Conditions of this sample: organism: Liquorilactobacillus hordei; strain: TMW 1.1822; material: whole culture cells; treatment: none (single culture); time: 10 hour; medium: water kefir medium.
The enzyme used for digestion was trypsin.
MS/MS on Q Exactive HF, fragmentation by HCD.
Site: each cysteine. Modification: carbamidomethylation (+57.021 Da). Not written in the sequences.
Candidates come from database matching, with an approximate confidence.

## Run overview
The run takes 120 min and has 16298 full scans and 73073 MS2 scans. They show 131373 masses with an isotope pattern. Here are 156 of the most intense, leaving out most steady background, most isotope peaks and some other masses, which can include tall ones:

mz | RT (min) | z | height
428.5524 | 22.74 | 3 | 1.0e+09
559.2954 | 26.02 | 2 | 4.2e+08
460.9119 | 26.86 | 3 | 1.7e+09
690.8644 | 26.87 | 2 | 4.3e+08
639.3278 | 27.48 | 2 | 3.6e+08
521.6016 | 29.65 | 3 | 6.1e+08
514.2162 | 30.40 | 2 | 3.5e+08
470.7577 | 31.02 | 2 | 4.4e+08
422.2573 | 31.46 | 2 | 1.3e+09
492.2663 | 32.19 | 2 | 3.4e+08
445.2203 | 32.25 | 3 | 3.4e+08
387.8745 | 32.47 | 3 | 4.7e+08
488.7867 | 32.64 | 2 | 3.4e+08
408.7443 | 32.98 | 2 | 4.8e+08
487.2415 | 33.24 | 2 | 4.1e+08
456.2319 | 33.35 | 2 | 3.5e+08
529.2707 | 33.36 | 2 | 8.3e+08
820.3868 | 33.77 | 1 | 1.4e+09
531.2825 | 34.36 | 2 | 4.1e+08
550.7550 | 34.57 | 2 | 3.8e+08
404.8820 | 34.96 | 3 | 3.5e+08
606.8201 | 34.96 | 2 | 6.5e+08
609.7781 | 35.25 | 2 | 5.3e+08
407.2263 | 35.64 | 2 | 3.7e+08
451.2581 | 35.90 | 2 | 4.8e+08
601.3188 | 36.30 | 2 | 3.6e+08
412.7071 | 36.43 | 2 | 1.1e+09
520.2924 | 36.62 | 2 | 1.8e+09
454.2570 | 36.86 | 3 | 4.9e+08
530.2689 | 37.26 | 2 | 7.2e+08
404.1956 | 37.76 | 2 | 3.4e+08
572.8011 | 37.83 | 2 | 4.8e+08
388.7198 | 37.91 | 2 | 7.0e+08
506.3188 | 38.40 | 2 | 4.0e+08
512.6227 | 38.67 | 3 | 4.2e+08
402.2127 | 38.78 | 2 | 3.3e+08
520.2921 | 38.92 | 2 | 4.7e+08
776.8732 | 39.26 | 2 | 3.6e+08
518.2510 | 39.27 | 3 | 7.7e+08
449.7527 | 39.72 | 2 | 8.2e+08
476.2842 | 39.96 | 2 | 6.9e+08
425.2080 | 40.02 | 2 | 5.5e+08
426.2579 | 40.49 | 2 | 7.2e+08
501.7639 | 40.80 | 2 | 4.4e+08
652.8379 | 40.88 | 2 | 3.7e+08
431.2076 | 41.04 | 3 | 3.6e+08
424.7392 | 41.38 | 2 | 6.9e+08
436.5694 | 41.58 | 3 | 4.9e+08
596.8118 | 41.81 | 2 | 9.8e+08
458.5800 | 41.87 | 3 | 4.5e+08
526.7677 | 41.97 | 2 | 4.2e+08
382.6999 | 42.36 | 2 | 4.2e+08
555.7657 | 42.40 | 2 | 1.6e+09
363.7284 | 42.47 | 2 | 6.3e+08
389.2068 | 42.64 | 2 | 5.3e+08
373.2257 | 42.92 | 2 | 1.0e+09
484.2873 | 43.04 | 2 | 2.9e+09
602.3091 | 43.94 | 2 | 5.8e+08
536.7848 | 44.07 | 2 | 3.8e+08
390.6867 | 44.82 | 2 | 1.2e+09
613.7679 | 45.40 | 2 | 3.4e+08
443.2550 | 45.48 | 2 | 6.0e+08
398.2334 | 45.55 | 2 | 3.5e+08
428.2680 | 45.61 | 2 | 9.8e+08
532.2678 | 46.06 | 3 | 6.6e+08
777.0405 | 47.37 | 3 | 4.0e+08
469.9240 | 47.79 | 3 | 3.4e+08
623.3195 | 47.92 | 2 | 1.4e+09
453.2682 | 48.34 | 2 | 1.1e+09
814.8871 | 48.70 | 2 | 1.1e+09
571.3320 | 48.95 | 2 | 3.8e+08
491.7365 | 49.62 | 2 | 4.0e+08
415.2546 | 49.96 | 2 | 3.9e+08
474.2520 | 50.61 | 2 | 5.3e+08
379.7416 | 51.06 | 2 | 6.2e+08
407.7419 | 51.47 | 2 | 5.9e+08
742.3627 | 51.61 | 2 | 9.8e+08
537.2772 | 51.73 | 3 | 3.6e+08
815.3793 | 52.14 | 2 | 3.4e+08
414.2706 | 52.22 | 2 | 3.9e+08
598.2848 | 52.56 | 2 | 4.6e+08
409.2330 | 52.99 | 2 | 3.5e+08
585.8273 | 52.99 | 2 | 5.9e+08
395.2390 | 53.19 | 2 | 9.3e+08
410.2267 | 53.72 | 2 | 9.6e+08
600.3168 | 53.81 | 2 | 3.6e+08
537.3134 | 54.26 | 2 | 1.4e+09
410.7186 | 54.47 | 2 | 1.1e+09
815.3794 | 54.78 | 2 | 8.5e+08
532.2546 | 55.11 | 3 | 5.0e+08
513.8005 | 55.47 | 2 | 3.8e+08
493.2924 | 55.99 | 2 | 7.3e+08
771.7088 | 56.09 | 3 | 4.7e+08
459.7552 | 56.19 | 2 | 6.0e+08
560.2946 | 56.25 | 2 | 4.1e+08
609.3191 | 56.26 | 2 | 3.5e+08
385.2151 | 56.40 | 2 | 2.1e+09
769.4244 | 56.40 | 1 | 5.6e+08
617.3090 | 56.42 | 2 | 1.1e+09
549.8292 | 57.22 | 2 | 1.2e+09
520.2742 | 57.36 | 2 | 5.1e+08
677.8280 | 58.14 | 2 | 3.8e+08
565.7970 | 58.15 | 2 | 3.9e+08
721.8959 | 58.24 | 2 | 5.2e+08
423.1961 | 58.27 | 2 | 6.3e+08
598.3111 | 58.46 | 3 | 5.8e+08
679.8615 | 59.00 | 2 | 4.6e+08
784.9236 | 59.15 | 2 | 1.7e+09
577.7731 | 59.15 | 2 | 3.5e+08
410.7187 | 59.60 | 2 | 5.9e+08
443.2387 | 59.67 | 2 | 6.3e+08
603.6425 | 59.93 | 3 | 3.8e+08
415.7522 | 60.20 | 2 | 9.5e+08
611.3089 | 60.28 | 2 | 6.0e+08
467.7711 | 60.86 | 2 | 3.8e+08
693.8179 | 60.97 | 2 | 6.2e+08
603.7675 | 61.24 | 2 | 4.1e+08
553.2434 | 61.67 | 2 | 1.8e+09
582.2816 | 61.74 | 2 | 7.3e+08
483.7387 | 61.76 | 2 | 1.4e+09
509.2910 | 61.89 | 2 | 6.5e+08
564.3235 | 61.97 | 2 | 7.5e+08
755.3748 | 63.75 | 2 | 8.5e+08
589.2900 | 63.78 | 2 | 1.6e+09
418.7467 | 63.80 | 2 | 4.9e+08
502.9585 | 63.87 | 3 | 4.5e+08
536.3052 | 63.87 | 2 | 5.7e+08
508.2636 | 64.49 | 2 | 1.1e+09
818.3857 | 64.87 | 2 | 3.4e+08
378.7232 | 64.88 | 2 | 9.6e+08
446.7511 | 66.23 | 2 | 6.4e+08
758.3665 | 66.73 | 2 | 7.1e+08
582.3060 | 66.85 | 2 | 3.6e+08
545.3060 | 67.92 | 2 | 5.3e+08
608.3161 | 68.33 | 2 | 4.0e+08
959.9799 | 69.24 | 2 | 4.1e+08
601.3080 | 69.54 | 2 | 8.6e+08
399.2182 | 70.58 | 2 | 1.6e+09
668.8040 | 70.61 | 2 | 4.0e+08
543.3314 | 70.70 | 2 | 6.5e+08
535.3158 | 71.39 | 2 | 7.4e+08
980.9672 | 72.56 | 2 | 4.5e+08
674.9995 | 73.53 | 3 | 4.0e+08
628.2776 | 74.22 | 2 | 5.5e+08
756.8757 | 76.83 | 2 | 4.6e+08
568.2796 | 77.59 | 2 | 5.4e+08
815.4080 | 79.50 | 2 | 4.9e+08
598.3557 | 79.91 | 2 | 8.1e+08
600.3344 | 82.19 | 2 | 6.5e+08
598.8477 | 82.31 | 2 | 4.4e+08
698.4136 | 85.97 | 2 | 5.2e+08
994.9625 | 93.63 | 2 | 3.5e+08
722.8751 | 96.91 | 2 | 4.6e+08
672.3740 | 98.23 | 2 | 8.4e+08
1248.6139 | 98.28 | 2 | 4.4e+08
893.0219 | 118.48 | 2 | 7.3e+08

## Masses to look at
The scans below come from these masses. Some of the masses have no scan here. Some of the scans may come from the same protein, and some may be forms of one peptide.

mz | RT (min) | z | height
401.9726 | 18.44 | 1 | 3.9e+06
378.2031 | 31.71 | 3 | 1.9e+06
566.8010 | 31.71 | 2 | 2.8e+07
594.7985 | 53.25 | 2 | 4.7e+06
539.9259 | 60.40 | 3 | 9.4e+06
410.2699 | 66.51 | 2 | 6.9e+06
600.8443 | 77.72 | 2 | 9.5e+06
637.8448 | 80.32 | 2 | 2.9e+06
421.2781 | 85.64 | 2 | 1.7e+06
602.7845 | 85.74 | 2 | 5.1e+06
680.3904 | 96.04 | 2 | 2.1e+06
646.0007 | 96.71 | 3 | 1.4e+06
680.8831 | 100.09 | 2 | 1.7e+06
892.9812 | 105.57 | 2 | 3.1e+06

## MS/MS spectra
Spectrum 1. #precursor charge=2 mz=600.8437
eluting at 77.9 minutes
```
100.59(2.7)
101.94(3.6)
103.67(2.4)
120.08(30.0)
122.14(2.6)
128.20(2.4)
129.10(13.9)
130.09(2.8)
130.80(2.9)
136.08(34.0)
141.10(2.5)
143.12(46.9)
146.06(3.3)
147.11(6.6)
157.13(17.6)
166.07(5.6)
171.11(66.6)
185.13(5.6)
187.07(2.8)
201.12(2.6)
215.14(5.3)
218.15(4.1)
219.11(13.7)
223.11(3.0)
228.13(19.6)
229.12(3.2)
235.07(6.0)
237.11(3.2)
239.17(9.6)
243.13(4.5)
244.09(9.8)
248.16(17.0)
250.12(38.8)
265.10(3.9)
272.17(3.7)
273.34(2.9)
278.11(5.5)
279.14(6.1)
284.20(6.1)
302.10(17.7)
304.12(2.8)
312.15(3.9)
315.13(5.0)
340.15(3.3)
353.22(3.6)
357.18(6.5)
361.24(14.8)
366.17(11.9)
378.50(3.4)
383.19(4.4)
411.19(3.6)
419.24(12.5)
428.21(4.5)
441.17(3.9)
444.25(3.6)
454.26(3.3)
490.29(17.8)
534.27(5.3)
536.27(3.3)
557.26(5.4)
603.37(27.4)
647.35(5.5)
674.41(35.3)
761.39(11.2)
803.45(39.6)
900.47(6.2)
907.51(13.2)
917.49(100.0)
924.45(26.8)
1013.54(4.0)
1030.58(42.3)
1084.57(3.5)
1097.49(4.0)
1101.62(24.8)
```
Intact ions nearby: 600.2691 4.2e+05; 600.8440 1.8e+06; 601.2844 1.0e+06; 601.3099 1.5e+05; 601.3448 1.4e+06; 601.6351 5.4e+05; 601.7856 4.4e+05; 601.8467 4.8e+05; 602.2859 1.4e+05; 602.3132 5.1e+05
Peak identities:
- y8, 917.49
- b2, 171.11
- a2, 143.12
- y9, 1030.58
- y7, 803.45
- y6, 674.41
- y5, 603.37
- y10, 1101.62
- int IN, 228.13
- y4, 490.29
- int AI-CO, 157.13
- y2, 248.16
- y3, 361.24
- y1-H2O, 129.10
- int NE, 244.09
- y1, 147.11
- int INE, 357.18
- y8-NH3, 900.47
- b3, 284.20
- int AI, 185.13
- int LT, 215.14
- int AINE, 428.21
- int LE, 243.13
- y9-NH3, 1013.54
- y1-NH3, 130.09
Ranking:
#1 VAINEALELTK (0.99)
From: Transcription antitermination protein NusB (nusB, A0A3S6QPG4, Liquorilactobacillus hordei)

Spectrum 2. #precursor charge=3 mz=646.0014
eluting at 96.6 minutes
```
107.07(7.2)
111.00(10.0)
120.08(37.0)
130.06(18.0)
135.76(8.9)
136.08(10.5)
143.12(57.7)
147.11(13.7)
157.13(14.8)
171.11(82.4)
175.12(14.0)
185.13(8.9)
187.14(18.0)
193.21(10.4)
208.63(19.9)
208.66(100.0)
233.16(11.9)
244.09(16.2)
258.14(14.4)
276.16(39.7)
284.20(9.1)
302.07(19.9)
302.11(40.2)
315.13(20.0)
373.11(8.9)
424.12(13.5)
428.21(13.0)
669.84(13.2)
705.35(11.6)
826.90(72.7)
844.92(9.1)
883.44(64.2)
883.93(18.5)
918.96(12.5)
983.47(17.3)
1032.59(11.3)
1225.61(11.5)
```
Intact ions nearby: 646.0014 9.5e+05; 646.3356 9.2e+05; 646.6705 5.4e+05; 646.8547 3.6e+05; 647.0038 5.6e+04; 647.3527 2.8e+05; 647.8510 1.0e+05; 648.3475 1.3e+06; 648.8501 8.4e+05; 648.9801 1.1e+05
Against scan 1, this peptide measures about 735.31 Da heavier. Recurring here: that scan's b2, b3 and y1. Shifted by that mass: scan 1's y2 to 983.47 (y8 here), y4 to 1225.61 (y10 here).
Peak identities:
- b2, 171.11
- y14++, 826.90
- y15++, 883.44
- a2, 143.12
- y2, 276.16
- Imm-F, 120.08
- int NEA, 315.13
- y8, 983.47
- int NE, 244.09
- int AI-CO, 157.13
- y2-H2O, 258.14
- y1, 147.11
- y11++, 669.84
- int AINE, 428.21
- y16++, 918.96
- y10, 1225.61
- b3, 284.20
- int AI, 185.13
Ranking:
#1 VAINEALELTKEFSDEK (0.99)
From: Transcription antitermination protein NusB (nusB, A0A3S6QPG4, Liquorilactobacillus hordei)

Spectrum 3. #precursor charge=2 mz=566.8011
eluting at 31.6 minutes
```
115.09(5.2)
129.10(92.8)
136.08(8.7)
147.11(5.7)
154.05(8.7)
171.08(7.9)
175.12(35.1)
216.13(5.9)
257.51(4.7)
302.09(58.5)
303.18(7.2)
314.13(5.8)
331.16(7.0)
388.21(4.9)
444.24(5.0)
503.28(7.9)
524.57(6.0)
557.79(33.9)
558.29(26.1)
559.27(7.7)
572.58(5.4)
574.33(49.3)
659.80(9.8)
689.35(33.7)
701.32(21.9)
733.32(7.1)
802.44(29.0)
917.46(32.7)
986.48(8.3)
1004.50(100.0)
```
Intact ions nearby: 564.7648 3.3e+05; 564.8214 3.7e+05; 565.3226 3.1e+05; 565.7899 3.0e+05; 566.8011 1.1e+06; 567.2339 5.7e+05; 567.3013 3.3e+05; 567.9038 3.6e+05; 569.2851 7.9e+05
Peak identities:
- y9, 1004.50
- y5, 574.33
- y1, 175.12
- prec-H2O++, 557.79
- y6, 689.35
- y8, 917.46
- y7, 802.44
- prec-NH3++, 558.29
- y9-H2O, 986.48
- b5, 559.27
- y2, 303.18
- b3, 331.16
- b2, 216.13
- b3-NH3, 314.13
- b4, 444.24
Ranking:
#1 KSDLDGTIQR (0.99)
From: Transcription antitermination protein NusB (nusB, A0A3S6QPG4, Liquorilactobacillus hordei)

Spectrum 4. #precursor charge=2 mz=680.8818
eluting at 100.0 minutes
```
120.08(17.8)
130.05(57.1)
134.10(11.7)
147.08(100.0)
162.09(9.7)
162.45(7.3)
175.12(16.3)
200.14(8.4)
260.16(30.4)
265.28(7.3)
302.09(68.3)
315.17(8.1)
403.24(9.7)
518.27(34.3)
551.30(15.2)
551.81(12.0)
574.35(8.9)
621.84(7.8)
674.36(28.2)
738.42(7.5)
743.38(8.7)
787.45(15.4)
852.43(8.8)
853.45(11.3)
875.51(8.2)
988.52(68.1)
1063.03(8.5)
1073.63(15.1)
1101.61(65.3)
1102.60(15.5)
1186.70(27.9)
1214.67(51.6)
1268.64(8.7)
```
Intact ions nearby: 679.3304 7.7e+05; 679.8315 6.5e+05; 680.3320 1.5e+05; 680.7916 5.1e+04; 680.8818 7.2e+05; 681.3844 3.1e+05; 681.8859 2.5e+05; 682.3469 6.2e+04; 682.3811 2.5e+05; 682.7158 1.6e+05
Peak identities:
- y1, 147.08
- b9, 988.52
- b10, 1101.61
- y1-NH3, 130.05
- b4, 518.27
- y2, 260.16
- b6, 674.36
- Imm-F, 120.08
- b7, 787.45
- b10++, 551.30
- b3, 403.24
- int LSN, 315.17
Ranking:
#1 RFVN(+0.98)GVLSNLIQ (0.99)
From: Transcription antitermination protein NusB (nusB, A0A3S6QPG4, Liquorilactobacillus hordei)

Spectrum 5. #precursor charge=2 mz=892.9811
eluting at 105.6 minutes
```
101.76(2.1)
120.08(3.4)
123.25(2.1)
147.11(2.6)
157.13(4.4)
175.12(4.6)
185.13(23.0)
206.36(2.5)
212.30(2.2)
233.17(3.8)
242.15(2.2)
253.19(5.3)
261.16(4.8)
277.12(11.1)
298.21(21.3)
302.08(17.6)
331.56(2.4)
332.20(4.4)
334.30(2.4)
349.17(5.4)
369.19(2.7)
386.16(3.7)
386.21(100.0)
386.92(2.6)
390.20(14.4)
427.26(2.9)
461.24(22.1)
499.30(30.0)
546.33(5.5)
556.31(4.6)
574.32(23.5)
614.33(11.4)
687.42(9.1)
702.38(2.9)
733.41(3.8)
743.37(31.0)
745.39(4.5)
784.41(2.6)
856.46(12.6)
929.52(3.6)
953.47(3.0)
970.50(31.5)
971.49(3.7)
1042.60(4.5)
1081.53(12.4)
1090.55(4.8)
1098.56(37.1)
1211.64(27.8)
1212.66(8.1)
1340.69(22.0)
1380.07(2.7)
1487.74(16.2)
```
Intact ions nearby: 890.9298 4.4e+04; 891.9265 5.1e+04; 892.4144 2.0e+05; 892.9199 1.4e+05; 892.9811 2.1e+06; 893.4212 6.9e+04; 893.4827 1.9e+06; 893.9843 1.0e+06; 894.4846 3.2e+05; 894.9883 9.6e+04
Peak identities:
- y3, 386.21
- y9, 1098.56
- y8, 970.50
- y6, 743.37
- y4, 499.30
- y10, 1211.64
- b5, 574.32
- b2, 185.13
- int AIFE, 461.24
- y11, 1340.69
- b3, 298.21
- y12, 1487.74
- int IFE, 390.20
- y7, 856.46
- y9-NH3, 1081.53
- y5, 614.33
- int FE, 277.12
- b6, 687.42
- a5, 546.33
- int IF, 261.16
- y1, 175.12
- b5-H2O, 556.31
- b9, 1042.60
- int AIF, 332.20
- a2, 157.13
- int IF-CO, 233.17
- b8, 929.52
- Imm-F, 120.08
- y8-NH3, 953.47
- y3-NH3, 369.19
- int IQ, 242.15
Ranking:
#1 LAIFEIQNIEDIPNR (0.99)
From: Transcription antitermination protein NusB (nusB, A0A3S6QPG4, Liquorilactobacillus hordei)

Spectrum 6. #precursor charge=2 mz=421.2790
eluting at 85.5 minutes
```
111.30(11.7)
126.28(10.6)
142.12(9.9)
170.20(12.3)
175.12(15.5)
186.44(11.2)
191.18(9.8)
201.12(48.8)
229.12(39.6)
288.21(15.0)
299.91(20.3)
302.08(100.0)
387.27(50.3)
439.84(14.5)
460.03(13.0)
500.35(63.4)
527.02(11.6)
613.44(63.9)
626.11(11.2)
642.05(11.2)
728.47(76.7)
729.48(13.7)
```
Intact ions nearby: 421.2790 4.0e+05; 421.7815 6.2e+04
Peak identities:
- y6, 728.47
- y5, 613.44
- y4, 500.35
- y3, 387.27
- a2, 201.12
- b2, 229.12
- y1, 175.12
- y2, 288.21
Ranking:
#1 IDIIVLR (0.98)
From: Transcription antitermination protein NusB (nusB, A0A3S6QPG4, Liquorilactobacillus hordei)

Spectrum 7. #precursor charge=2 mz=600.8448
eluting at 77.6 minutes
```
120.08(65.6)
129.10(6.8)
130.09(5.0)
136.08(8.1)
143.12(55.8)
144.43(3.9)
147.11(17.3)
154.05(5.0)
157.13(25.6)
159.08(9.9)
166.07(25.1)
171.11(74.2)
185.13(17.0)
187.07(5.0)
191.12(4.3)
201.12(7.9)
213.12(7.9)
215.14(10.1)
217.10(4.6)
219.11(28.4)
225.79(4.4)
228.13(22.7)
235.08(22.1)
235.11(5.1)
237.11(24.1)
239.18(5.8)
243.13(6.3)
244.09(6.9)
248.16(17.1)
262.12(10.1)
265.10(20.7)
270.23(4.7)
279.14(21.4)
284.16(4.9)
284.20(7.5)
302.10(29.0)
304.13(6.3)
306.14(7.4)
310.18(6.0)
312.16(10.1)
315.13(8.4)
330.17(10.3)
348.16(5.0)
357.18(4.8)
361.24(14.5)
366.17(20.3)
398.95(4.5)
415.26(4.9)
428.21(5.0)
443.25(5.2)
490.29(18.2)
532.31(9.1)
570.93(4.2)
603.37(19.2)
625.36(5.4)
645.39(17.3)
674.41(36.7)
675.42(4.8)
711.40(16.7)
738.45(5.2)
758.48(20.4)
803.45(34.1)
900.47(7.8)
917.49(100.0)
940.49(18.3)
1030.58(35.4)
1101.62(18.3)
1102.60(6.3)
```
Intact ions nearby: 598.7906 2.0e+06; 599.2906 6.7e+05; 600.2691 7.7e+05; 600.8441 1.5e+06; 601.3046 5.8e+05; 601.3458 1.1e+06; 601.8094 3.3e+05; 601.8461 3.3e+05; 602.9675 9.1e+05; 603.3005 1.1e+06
Same precursor as scan 1 and at about the same time. The peaks in common include scan 1's y3, y4, y5, y6, y7, y8, y9 and y10.
Peak identities:
- y8, 917.49
- b2, 171.11
- a2, 143.12
- y6, 674.41
- y9, 1030.58
- y7, 803.45
- int AI-CO, 157.13
- int IN, 228.13
- y5, 603.37
- y10, 1101.62
- y4, 490.29
- y1, 147.11
- y2, 248.16
- int AI, 185.13
- b7, 711.40
- y3, 361.24
- int LT, 215.14
- int NEA, 315.13
- y8-NH3, 900.47
- b3, 284.20
- int NE, 244.09
- y1-H2O, 129.10
- int LE, 243.13
- int AINE, 428.21
- y1-NH3, 130.09
- int INE, 357.18
Ranking:
#1 VAINEALELTK (0.99)
From: Transcription antitermination protein NusB (nusB, A0A3S6QPG4, Liquorilactobacillus hordei)
Likely also present: LSELLITGQVK, charge 2, m/z 600.86; its peaks: b2 201.12, b3 330.17, b4 443.25, y5 532.31, y6 645.39

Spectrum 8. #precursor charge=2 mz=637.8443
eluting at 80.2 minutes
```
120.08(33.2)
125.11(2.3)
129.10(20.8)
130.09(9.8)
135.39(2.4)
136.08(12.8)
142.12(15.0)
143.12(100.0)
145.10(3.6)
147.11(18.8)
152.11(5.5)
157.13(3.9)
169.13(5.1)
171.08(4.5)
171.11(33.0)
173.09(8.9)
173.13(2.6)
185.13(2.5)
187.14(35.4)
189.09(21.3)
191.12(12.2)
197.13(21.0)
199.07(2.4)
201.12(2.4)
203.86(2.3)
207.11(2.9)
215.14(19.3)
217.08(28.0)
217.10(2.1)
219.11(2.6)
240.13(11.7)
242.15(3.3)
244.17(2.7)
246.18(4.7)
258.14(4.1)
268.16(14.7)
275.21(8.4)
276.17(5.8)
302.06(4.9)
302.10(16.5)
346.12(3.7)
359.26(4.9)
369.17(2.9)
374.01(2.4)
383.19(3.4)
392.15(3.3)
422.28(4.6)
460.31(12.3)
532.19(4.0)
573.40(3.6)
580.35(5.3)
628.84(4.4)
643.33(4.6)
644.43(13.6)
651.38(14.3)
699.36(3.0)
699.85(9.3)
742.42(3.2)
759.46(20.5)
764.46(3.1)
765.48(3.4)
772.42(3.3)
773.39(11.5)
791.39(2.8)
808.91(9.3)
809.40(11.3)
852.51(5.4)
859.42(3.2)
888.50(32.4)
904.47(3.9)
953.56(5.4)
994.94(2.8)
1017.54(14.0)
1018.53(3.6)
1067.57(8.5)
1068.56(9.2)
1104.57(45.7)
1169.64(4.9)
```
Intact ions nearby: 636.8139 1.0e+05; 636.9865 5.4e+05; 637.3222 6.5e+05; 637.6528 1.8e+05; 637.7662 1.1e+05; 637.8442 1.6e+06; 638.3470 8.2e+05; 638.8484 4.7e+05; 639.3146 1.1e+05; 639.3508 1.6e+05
Peak identities:
- a2, 143.12
- y10, 1104.57
- int LT-CO, 187.14
- b2, 171.11
- y8, 888.50
- int SE, 217.08
- int SE-CO, 189.09
- int LT-H2O, 197.13
- y1-H2O, 129.10
- y7, 759.46
- int LT, 215.14
- y1, 147.11
- y9, 1017.54
- y6, 644.43
- y4, 460.31
- b3-H2O, 240.13
- y1-NH3, 130.09
- y3, 359.26
- y2, 246.18
- prec-H2O++, 628.84
- b3, 258.14
- int AL-CO, 157.13
- int SEE, 346.12
- y5, 573.40
- b4-H2O, 369.17
- int IS-CO, 173.13
- int AL, 185.13
- int SE-H2O, 199.07
- int IS, 201.12
Ranking:
#1 GISEEDALTLVK (0.99)
From: Cell wall elongation regulator TseB-like domain-containing protein (BSQ49_04800, A0A3Q8CK45, Liquorilactobacillus hordei)

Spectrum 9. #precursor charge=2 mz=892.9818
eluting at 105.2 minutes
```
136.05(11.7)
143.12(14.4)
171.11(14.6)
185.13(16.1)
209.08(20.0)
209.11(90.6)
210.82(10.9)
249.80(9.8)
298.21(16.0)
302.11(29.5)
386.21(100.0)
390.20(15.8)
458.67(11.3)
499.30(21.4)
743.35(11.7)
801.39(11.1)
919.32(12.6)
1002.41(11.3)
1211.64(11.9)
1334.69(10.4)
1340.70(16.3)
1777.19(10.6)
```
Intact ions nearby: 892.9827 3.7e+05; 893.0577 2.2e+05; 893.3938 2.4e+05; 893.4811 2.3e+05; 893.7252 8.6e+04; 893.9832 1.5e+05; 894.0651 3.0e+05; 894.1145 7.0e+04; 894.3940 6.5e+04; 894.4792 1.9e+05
The same precursor as scan 5 and at about the same time. Shared peaks include that scan's b2, b3, y3, y4, y6, y10 and y11.
Peak identities:
- y3, 386.21
- y4, 499.30
- y11, 1340.70
- b2, 185.13
- b3, 298.21
- y10, 1211.64
- y6, 743.35
Ranking:
#1 LAIFEIQNIEDIPNR (0.99)
From: Transcription antitermination protein NusB (nusB, A0A3S6QPG4, Liquorilactobacillus hordei)

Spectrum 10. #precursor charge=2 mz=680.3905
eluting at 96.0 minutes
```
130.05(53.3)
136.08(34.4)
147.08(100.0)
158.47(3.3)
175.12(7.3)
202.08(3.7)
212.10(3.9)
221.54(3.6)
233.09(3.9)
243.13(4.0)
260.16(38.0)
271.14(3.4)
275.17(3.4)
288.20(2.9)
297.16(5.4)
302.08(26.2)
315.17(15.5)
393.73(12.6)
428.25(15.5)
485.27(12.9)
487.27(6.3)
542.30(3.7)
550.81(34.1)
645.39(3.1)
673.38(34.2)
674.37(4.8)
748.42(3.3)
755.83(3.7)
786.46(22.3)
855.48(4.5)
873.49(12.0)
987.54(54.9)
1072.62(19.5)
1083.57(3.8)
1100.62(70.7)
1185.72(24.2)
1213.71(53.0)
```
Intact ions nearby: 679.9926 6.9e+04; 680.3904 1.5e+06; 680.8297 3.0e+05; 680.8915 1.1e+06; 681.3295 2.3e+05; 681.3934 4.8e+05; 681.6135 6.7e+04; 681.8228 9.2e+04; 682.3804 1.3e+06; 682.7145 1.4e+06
Relative to scan 4, the neutral mass is about 0.98 Da lighter. Recurring here: scan 4's y1 and y2. Moved by the same mass, divided by the ion's charge: that scan's b6 to 673.38, b7 to 786.46, b9 to 987.54, b10 to 1100.62, b10++ to 550.81.
Peak identities:
- y1, 147.08
- b10, 1100.62
- b9, 987.54
- y1-NH3, 130.05
- b11, 1213.71
- y2, 260.16
- b6, 673.38
- b10++, 550.81
- a11, 1185.72
- b7, 786.46
- a10, 1072.62
- int LSN, 315.17
- b8-H2O++, 428.25
- b9-H2O++, 485.27
- b7++, 393.73
- b8, 873.49
- int LSN-H2O, 297.16
- b8-H2O, 855.48
- y2-NH3, 243.13
- b10-NH3++, 542.30
- int SN, 202.08
- int VNG, 271.14
- a6, 645.39
Ranking:
#1 RFVNGVLSNLIQ (0.99)
From: Transcription antitermination protein NusB (nusB, A0A3S6QPG4, Liquorilactobacillus hordei)

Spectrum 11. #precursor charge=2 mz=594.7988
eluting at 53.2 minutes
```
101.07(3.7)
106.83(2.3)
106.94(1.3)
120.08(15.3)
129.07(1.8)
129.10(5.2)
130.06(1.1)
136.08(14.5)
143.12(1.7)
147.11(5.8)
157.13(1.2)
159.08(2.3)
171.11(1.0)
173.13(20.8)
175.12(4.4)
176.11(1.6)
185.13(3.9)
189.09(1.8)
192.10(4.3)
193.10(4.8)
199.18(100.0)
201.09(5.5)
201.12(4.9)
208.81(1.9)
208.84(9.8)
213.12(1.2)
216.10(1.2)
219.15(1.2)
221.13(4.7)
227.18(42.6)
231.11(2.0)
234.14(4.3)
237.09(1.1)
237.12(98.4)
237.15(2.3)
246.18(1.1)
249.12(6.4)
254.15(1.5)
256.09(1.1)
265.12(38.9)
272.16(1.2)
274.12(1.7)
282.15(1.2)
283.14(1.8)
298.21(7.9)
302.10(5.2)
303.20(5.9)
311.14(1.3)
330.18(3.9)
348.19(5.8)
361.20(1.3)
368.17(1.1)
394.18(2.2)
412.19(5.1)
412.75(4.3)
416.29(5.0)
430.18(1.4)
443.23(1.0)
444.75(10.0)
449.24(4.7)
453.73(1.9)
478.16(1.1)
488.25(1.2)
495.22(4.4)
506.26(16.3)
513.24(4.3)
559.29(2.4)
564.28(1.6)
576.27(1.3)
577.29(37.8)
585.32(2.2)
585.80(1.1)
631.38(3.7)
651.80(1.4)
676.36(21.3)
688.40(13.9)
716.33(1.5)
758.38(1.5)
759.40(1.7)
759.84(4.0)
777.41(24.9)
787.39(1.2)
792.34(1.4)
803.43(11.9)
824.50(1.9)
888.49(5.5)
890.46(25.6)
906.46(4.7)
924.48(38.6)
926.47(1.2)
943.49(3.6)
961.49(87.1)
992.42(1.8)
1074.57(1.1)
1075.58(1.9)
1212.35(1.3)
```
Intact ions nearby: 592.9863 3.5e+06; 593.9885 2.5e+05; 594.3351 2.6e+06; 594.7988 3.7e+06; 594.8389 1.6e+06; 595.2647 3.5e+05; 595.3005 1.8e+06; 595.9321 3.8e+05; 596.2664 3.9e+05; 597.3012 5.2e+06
Peak identities:
- a2, 237.12
- b2, 265.12
- y9, 924.48
- y6, 577.29
- y8, 777.41
- y7, 676.36
- int TV-CO, 173.13
- y5, 506.26
- Imm-F, 120.08
- Imm-Y, 136.08
- int FT, 249.12
- y1, 147.11
- y3, 348.19
- y1-H2O, 129.10
- b3, 412.19
- int TV, 201.12
- y9-H2O, 906.46
- int FT-CO, 221.13
- y4, 449.24
- b4-H2O, 495.22
- b4, 513.24
- y2, 234.14
- y3-H2O, 330.18
- int AG-CO, 101.07
- y6-H2O, 559.29
- int GT, 159.08
- b3-H2O, 394.18
- int FT-H2O, 231.11
- y9-H2O++, 453.73
- int YF-CO, 283.14
- int AG, 129.07
- y8-H2O, 759.40
- int VA-CO, 143.12
- int TVA-H2O, 254.15
- int YF, 311.14
- y5-H2O, 488.25
- int TN, 216.10
- int TVA, 272.16
- prec-H2O++, 585.80
- int VA, 171.11
Ranking:
#1 TYFTVAGTNSK (0.99)
From: Cell wall elongation regulator TseB-like domain-containing protein (BSQ49_04800, A0A3Q8CK45, Liquorilactobacillus hordei)
Likely also present: LIASDGSQLGVK, charge 2, m/z 594.33; its peaks: b2 227.18, y2 246.18, b3 298.21, y3 303.20, y4 416.29, y6 631.38, y7 688.40, y8 803.43, y9 890.46, y10 961.49, y11 1074.57

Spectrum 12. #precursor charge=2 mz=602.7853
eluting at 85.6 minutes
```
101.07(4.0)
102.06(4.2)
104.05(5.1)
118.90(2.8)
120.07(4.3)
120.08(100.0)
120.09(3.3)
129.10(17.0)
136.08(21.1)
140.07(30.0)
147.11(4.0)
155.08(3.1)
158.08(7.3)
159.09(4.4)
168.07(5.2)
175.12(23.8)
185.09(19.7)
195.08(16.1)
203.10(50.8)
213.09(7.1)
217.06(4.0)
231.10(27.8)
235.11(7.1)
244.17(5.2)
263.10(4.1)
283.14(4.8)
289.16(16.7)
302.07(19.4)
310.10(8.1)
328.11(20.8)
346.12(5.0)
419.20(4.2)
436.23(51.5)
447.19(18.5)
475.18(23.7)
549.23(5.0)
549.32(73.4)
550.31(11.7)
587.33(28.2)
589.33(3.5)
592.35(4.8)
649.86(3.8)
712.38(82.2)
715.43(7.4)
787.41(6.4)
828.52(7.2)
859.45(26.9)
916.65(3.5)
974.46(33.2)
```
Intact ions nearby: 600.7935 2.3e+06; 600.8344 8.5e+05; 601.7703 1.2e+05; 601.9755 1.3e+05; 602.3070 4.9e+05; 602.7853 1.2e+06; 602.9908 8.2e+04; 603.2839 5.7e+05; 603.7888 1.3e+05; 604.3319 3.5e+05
Peak identities:
- Imm-F, 120.08
- y5, 712.38
- y4, 549.32
- y3, 436.23
- a2, 203.10
- y7, 974.46
- b2, 231.10
- y6, 859.45
- y1, 175.12
- b4-H2O, 475.18
- Imm-Y, 136.08
- b3-H2O, 328.11
- y2, 289.16
- b2-H2O, 213.09
- int DF-CO, 235.11
- b3, 346.12
- a1, 102.06
- y3-NH3, 419.20
- int DF, 263.10
Ranking:
#1 ETDFYLFNR (0.99)
From: Cell wall elongation regulator TseB-like domain-containing protein (BSQ49_04800, A0A3Q8CK45, Liquorilactobacillus hordei)

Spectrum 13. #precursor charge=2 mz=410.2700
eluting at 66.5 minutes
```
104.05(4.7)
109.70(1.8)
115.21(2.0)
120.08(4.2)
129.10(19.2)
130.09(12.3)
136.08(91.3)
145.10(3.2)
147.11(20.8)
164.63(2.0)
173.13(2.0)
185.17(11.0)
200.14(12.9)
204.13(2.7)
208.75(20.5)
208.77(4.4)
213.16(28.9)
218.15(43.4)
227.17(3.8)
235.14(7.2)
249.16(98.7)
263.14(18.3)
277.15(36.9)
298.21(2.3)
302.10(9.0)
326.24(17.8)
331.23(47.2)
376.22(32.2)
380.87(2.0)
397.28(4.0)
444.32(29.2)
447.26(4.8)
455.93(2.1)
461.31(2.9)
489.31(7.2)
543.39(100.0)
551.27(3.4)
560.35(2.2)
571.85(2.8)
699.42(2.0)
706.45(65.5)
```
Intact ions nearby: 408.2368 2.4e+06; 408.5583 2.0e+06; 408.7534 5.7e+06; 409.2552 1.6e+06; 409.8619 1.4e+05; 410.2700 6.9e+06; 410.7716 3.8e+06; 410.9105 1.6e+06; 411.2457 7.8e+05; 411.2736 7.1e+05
Peak identities:
- y5, 543.39
- a2, 249.16
- Imm-Y, 136.08
- y6, 706.45
- y3, 331.23
- y2, 218.15
- b2, 277.15
- b3, 376.22
- y4, 444.32
- int VI, 213.16
- y1, 147.11
- y1-H2O, 129.10
- int YV, 263.14
- int VII, 326.24
- y2-H2O, 200.14
- y1-NH3, 130.09
- int VI-CO, 185.17
- int YV-CO, 235.14
- b4, 489.31
- int VIIA, 397.28
- int II, 227.17
- a4, 461.31
- int IIA, 298.21
Ranking:
#1 IYVIIAK (0.99)
From: Cell wall elongation regulator TseB-like domain-containing protein (BSQ49_04800, A0A3Q8CK45, Liquorilactobacillus hordei)

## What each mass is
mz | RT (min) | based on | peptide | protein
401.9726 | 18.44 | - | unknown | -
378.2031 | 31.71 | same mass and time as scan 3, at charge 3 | KSDLDGTIQR | nusB
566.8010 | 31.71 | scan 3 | KSDLDGTIQR | nusB
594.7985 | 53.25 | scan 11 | TYFTVAGTNSK | Cell wall elongation regulator TseB-like domain-containing protein (A0A3Q8CK45)
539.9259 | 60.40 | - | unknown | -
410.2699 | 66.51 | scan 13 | IYVIIAK | Cell wall elongation regulator TseB-like domain-containing protein (A0A3Q8CK45)
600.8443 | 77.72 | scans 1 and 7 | VAINEALELTK | nusB
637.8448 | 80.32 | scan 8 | GISEEDALTLVK | Cell wall elongation regulator TseB-like domain-containing protein (A0A3Q8CK45)
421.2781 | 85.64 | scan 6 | IDIIVLR | nusB
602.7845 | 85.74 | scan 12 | ETDFYLFNR | Cell wall elongation regulator TseB-like domain-containing protein (A0A3Q8CK45)
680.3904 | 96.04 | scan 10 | RFVNGVLSNLIQ | nusB
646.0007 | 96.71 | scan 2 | VAINEALELTKEFSDEK | nusB
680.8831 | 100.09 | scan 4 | RFVN(+0.98)GVLSNLIQ | nusB
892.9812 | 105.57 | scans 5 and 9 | LAIFEIQNIEDIPNR | nusB

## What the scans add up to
- Scans 1, 2, 3, 4, 5, 6, 7, 9 and 10: 6 peptides of Transcription antitermination protein NusB (nusB, A0A3S6QPG4, Liquorilactobacillus hordei). These scans cover residues 57-66, 80-118 and 121-132 of its 132 residues.
- Scans 8, 11, 12 and 13: 4 peptides of Cell wall elongation regulator TseB-like domain-containing protein (BSQ49_04800, A0A3Q8CK45, Liquorilactobacillus hordei). These scans cover residues 58-66, 69-79, 83-89 and 102-113 of its 164 residues.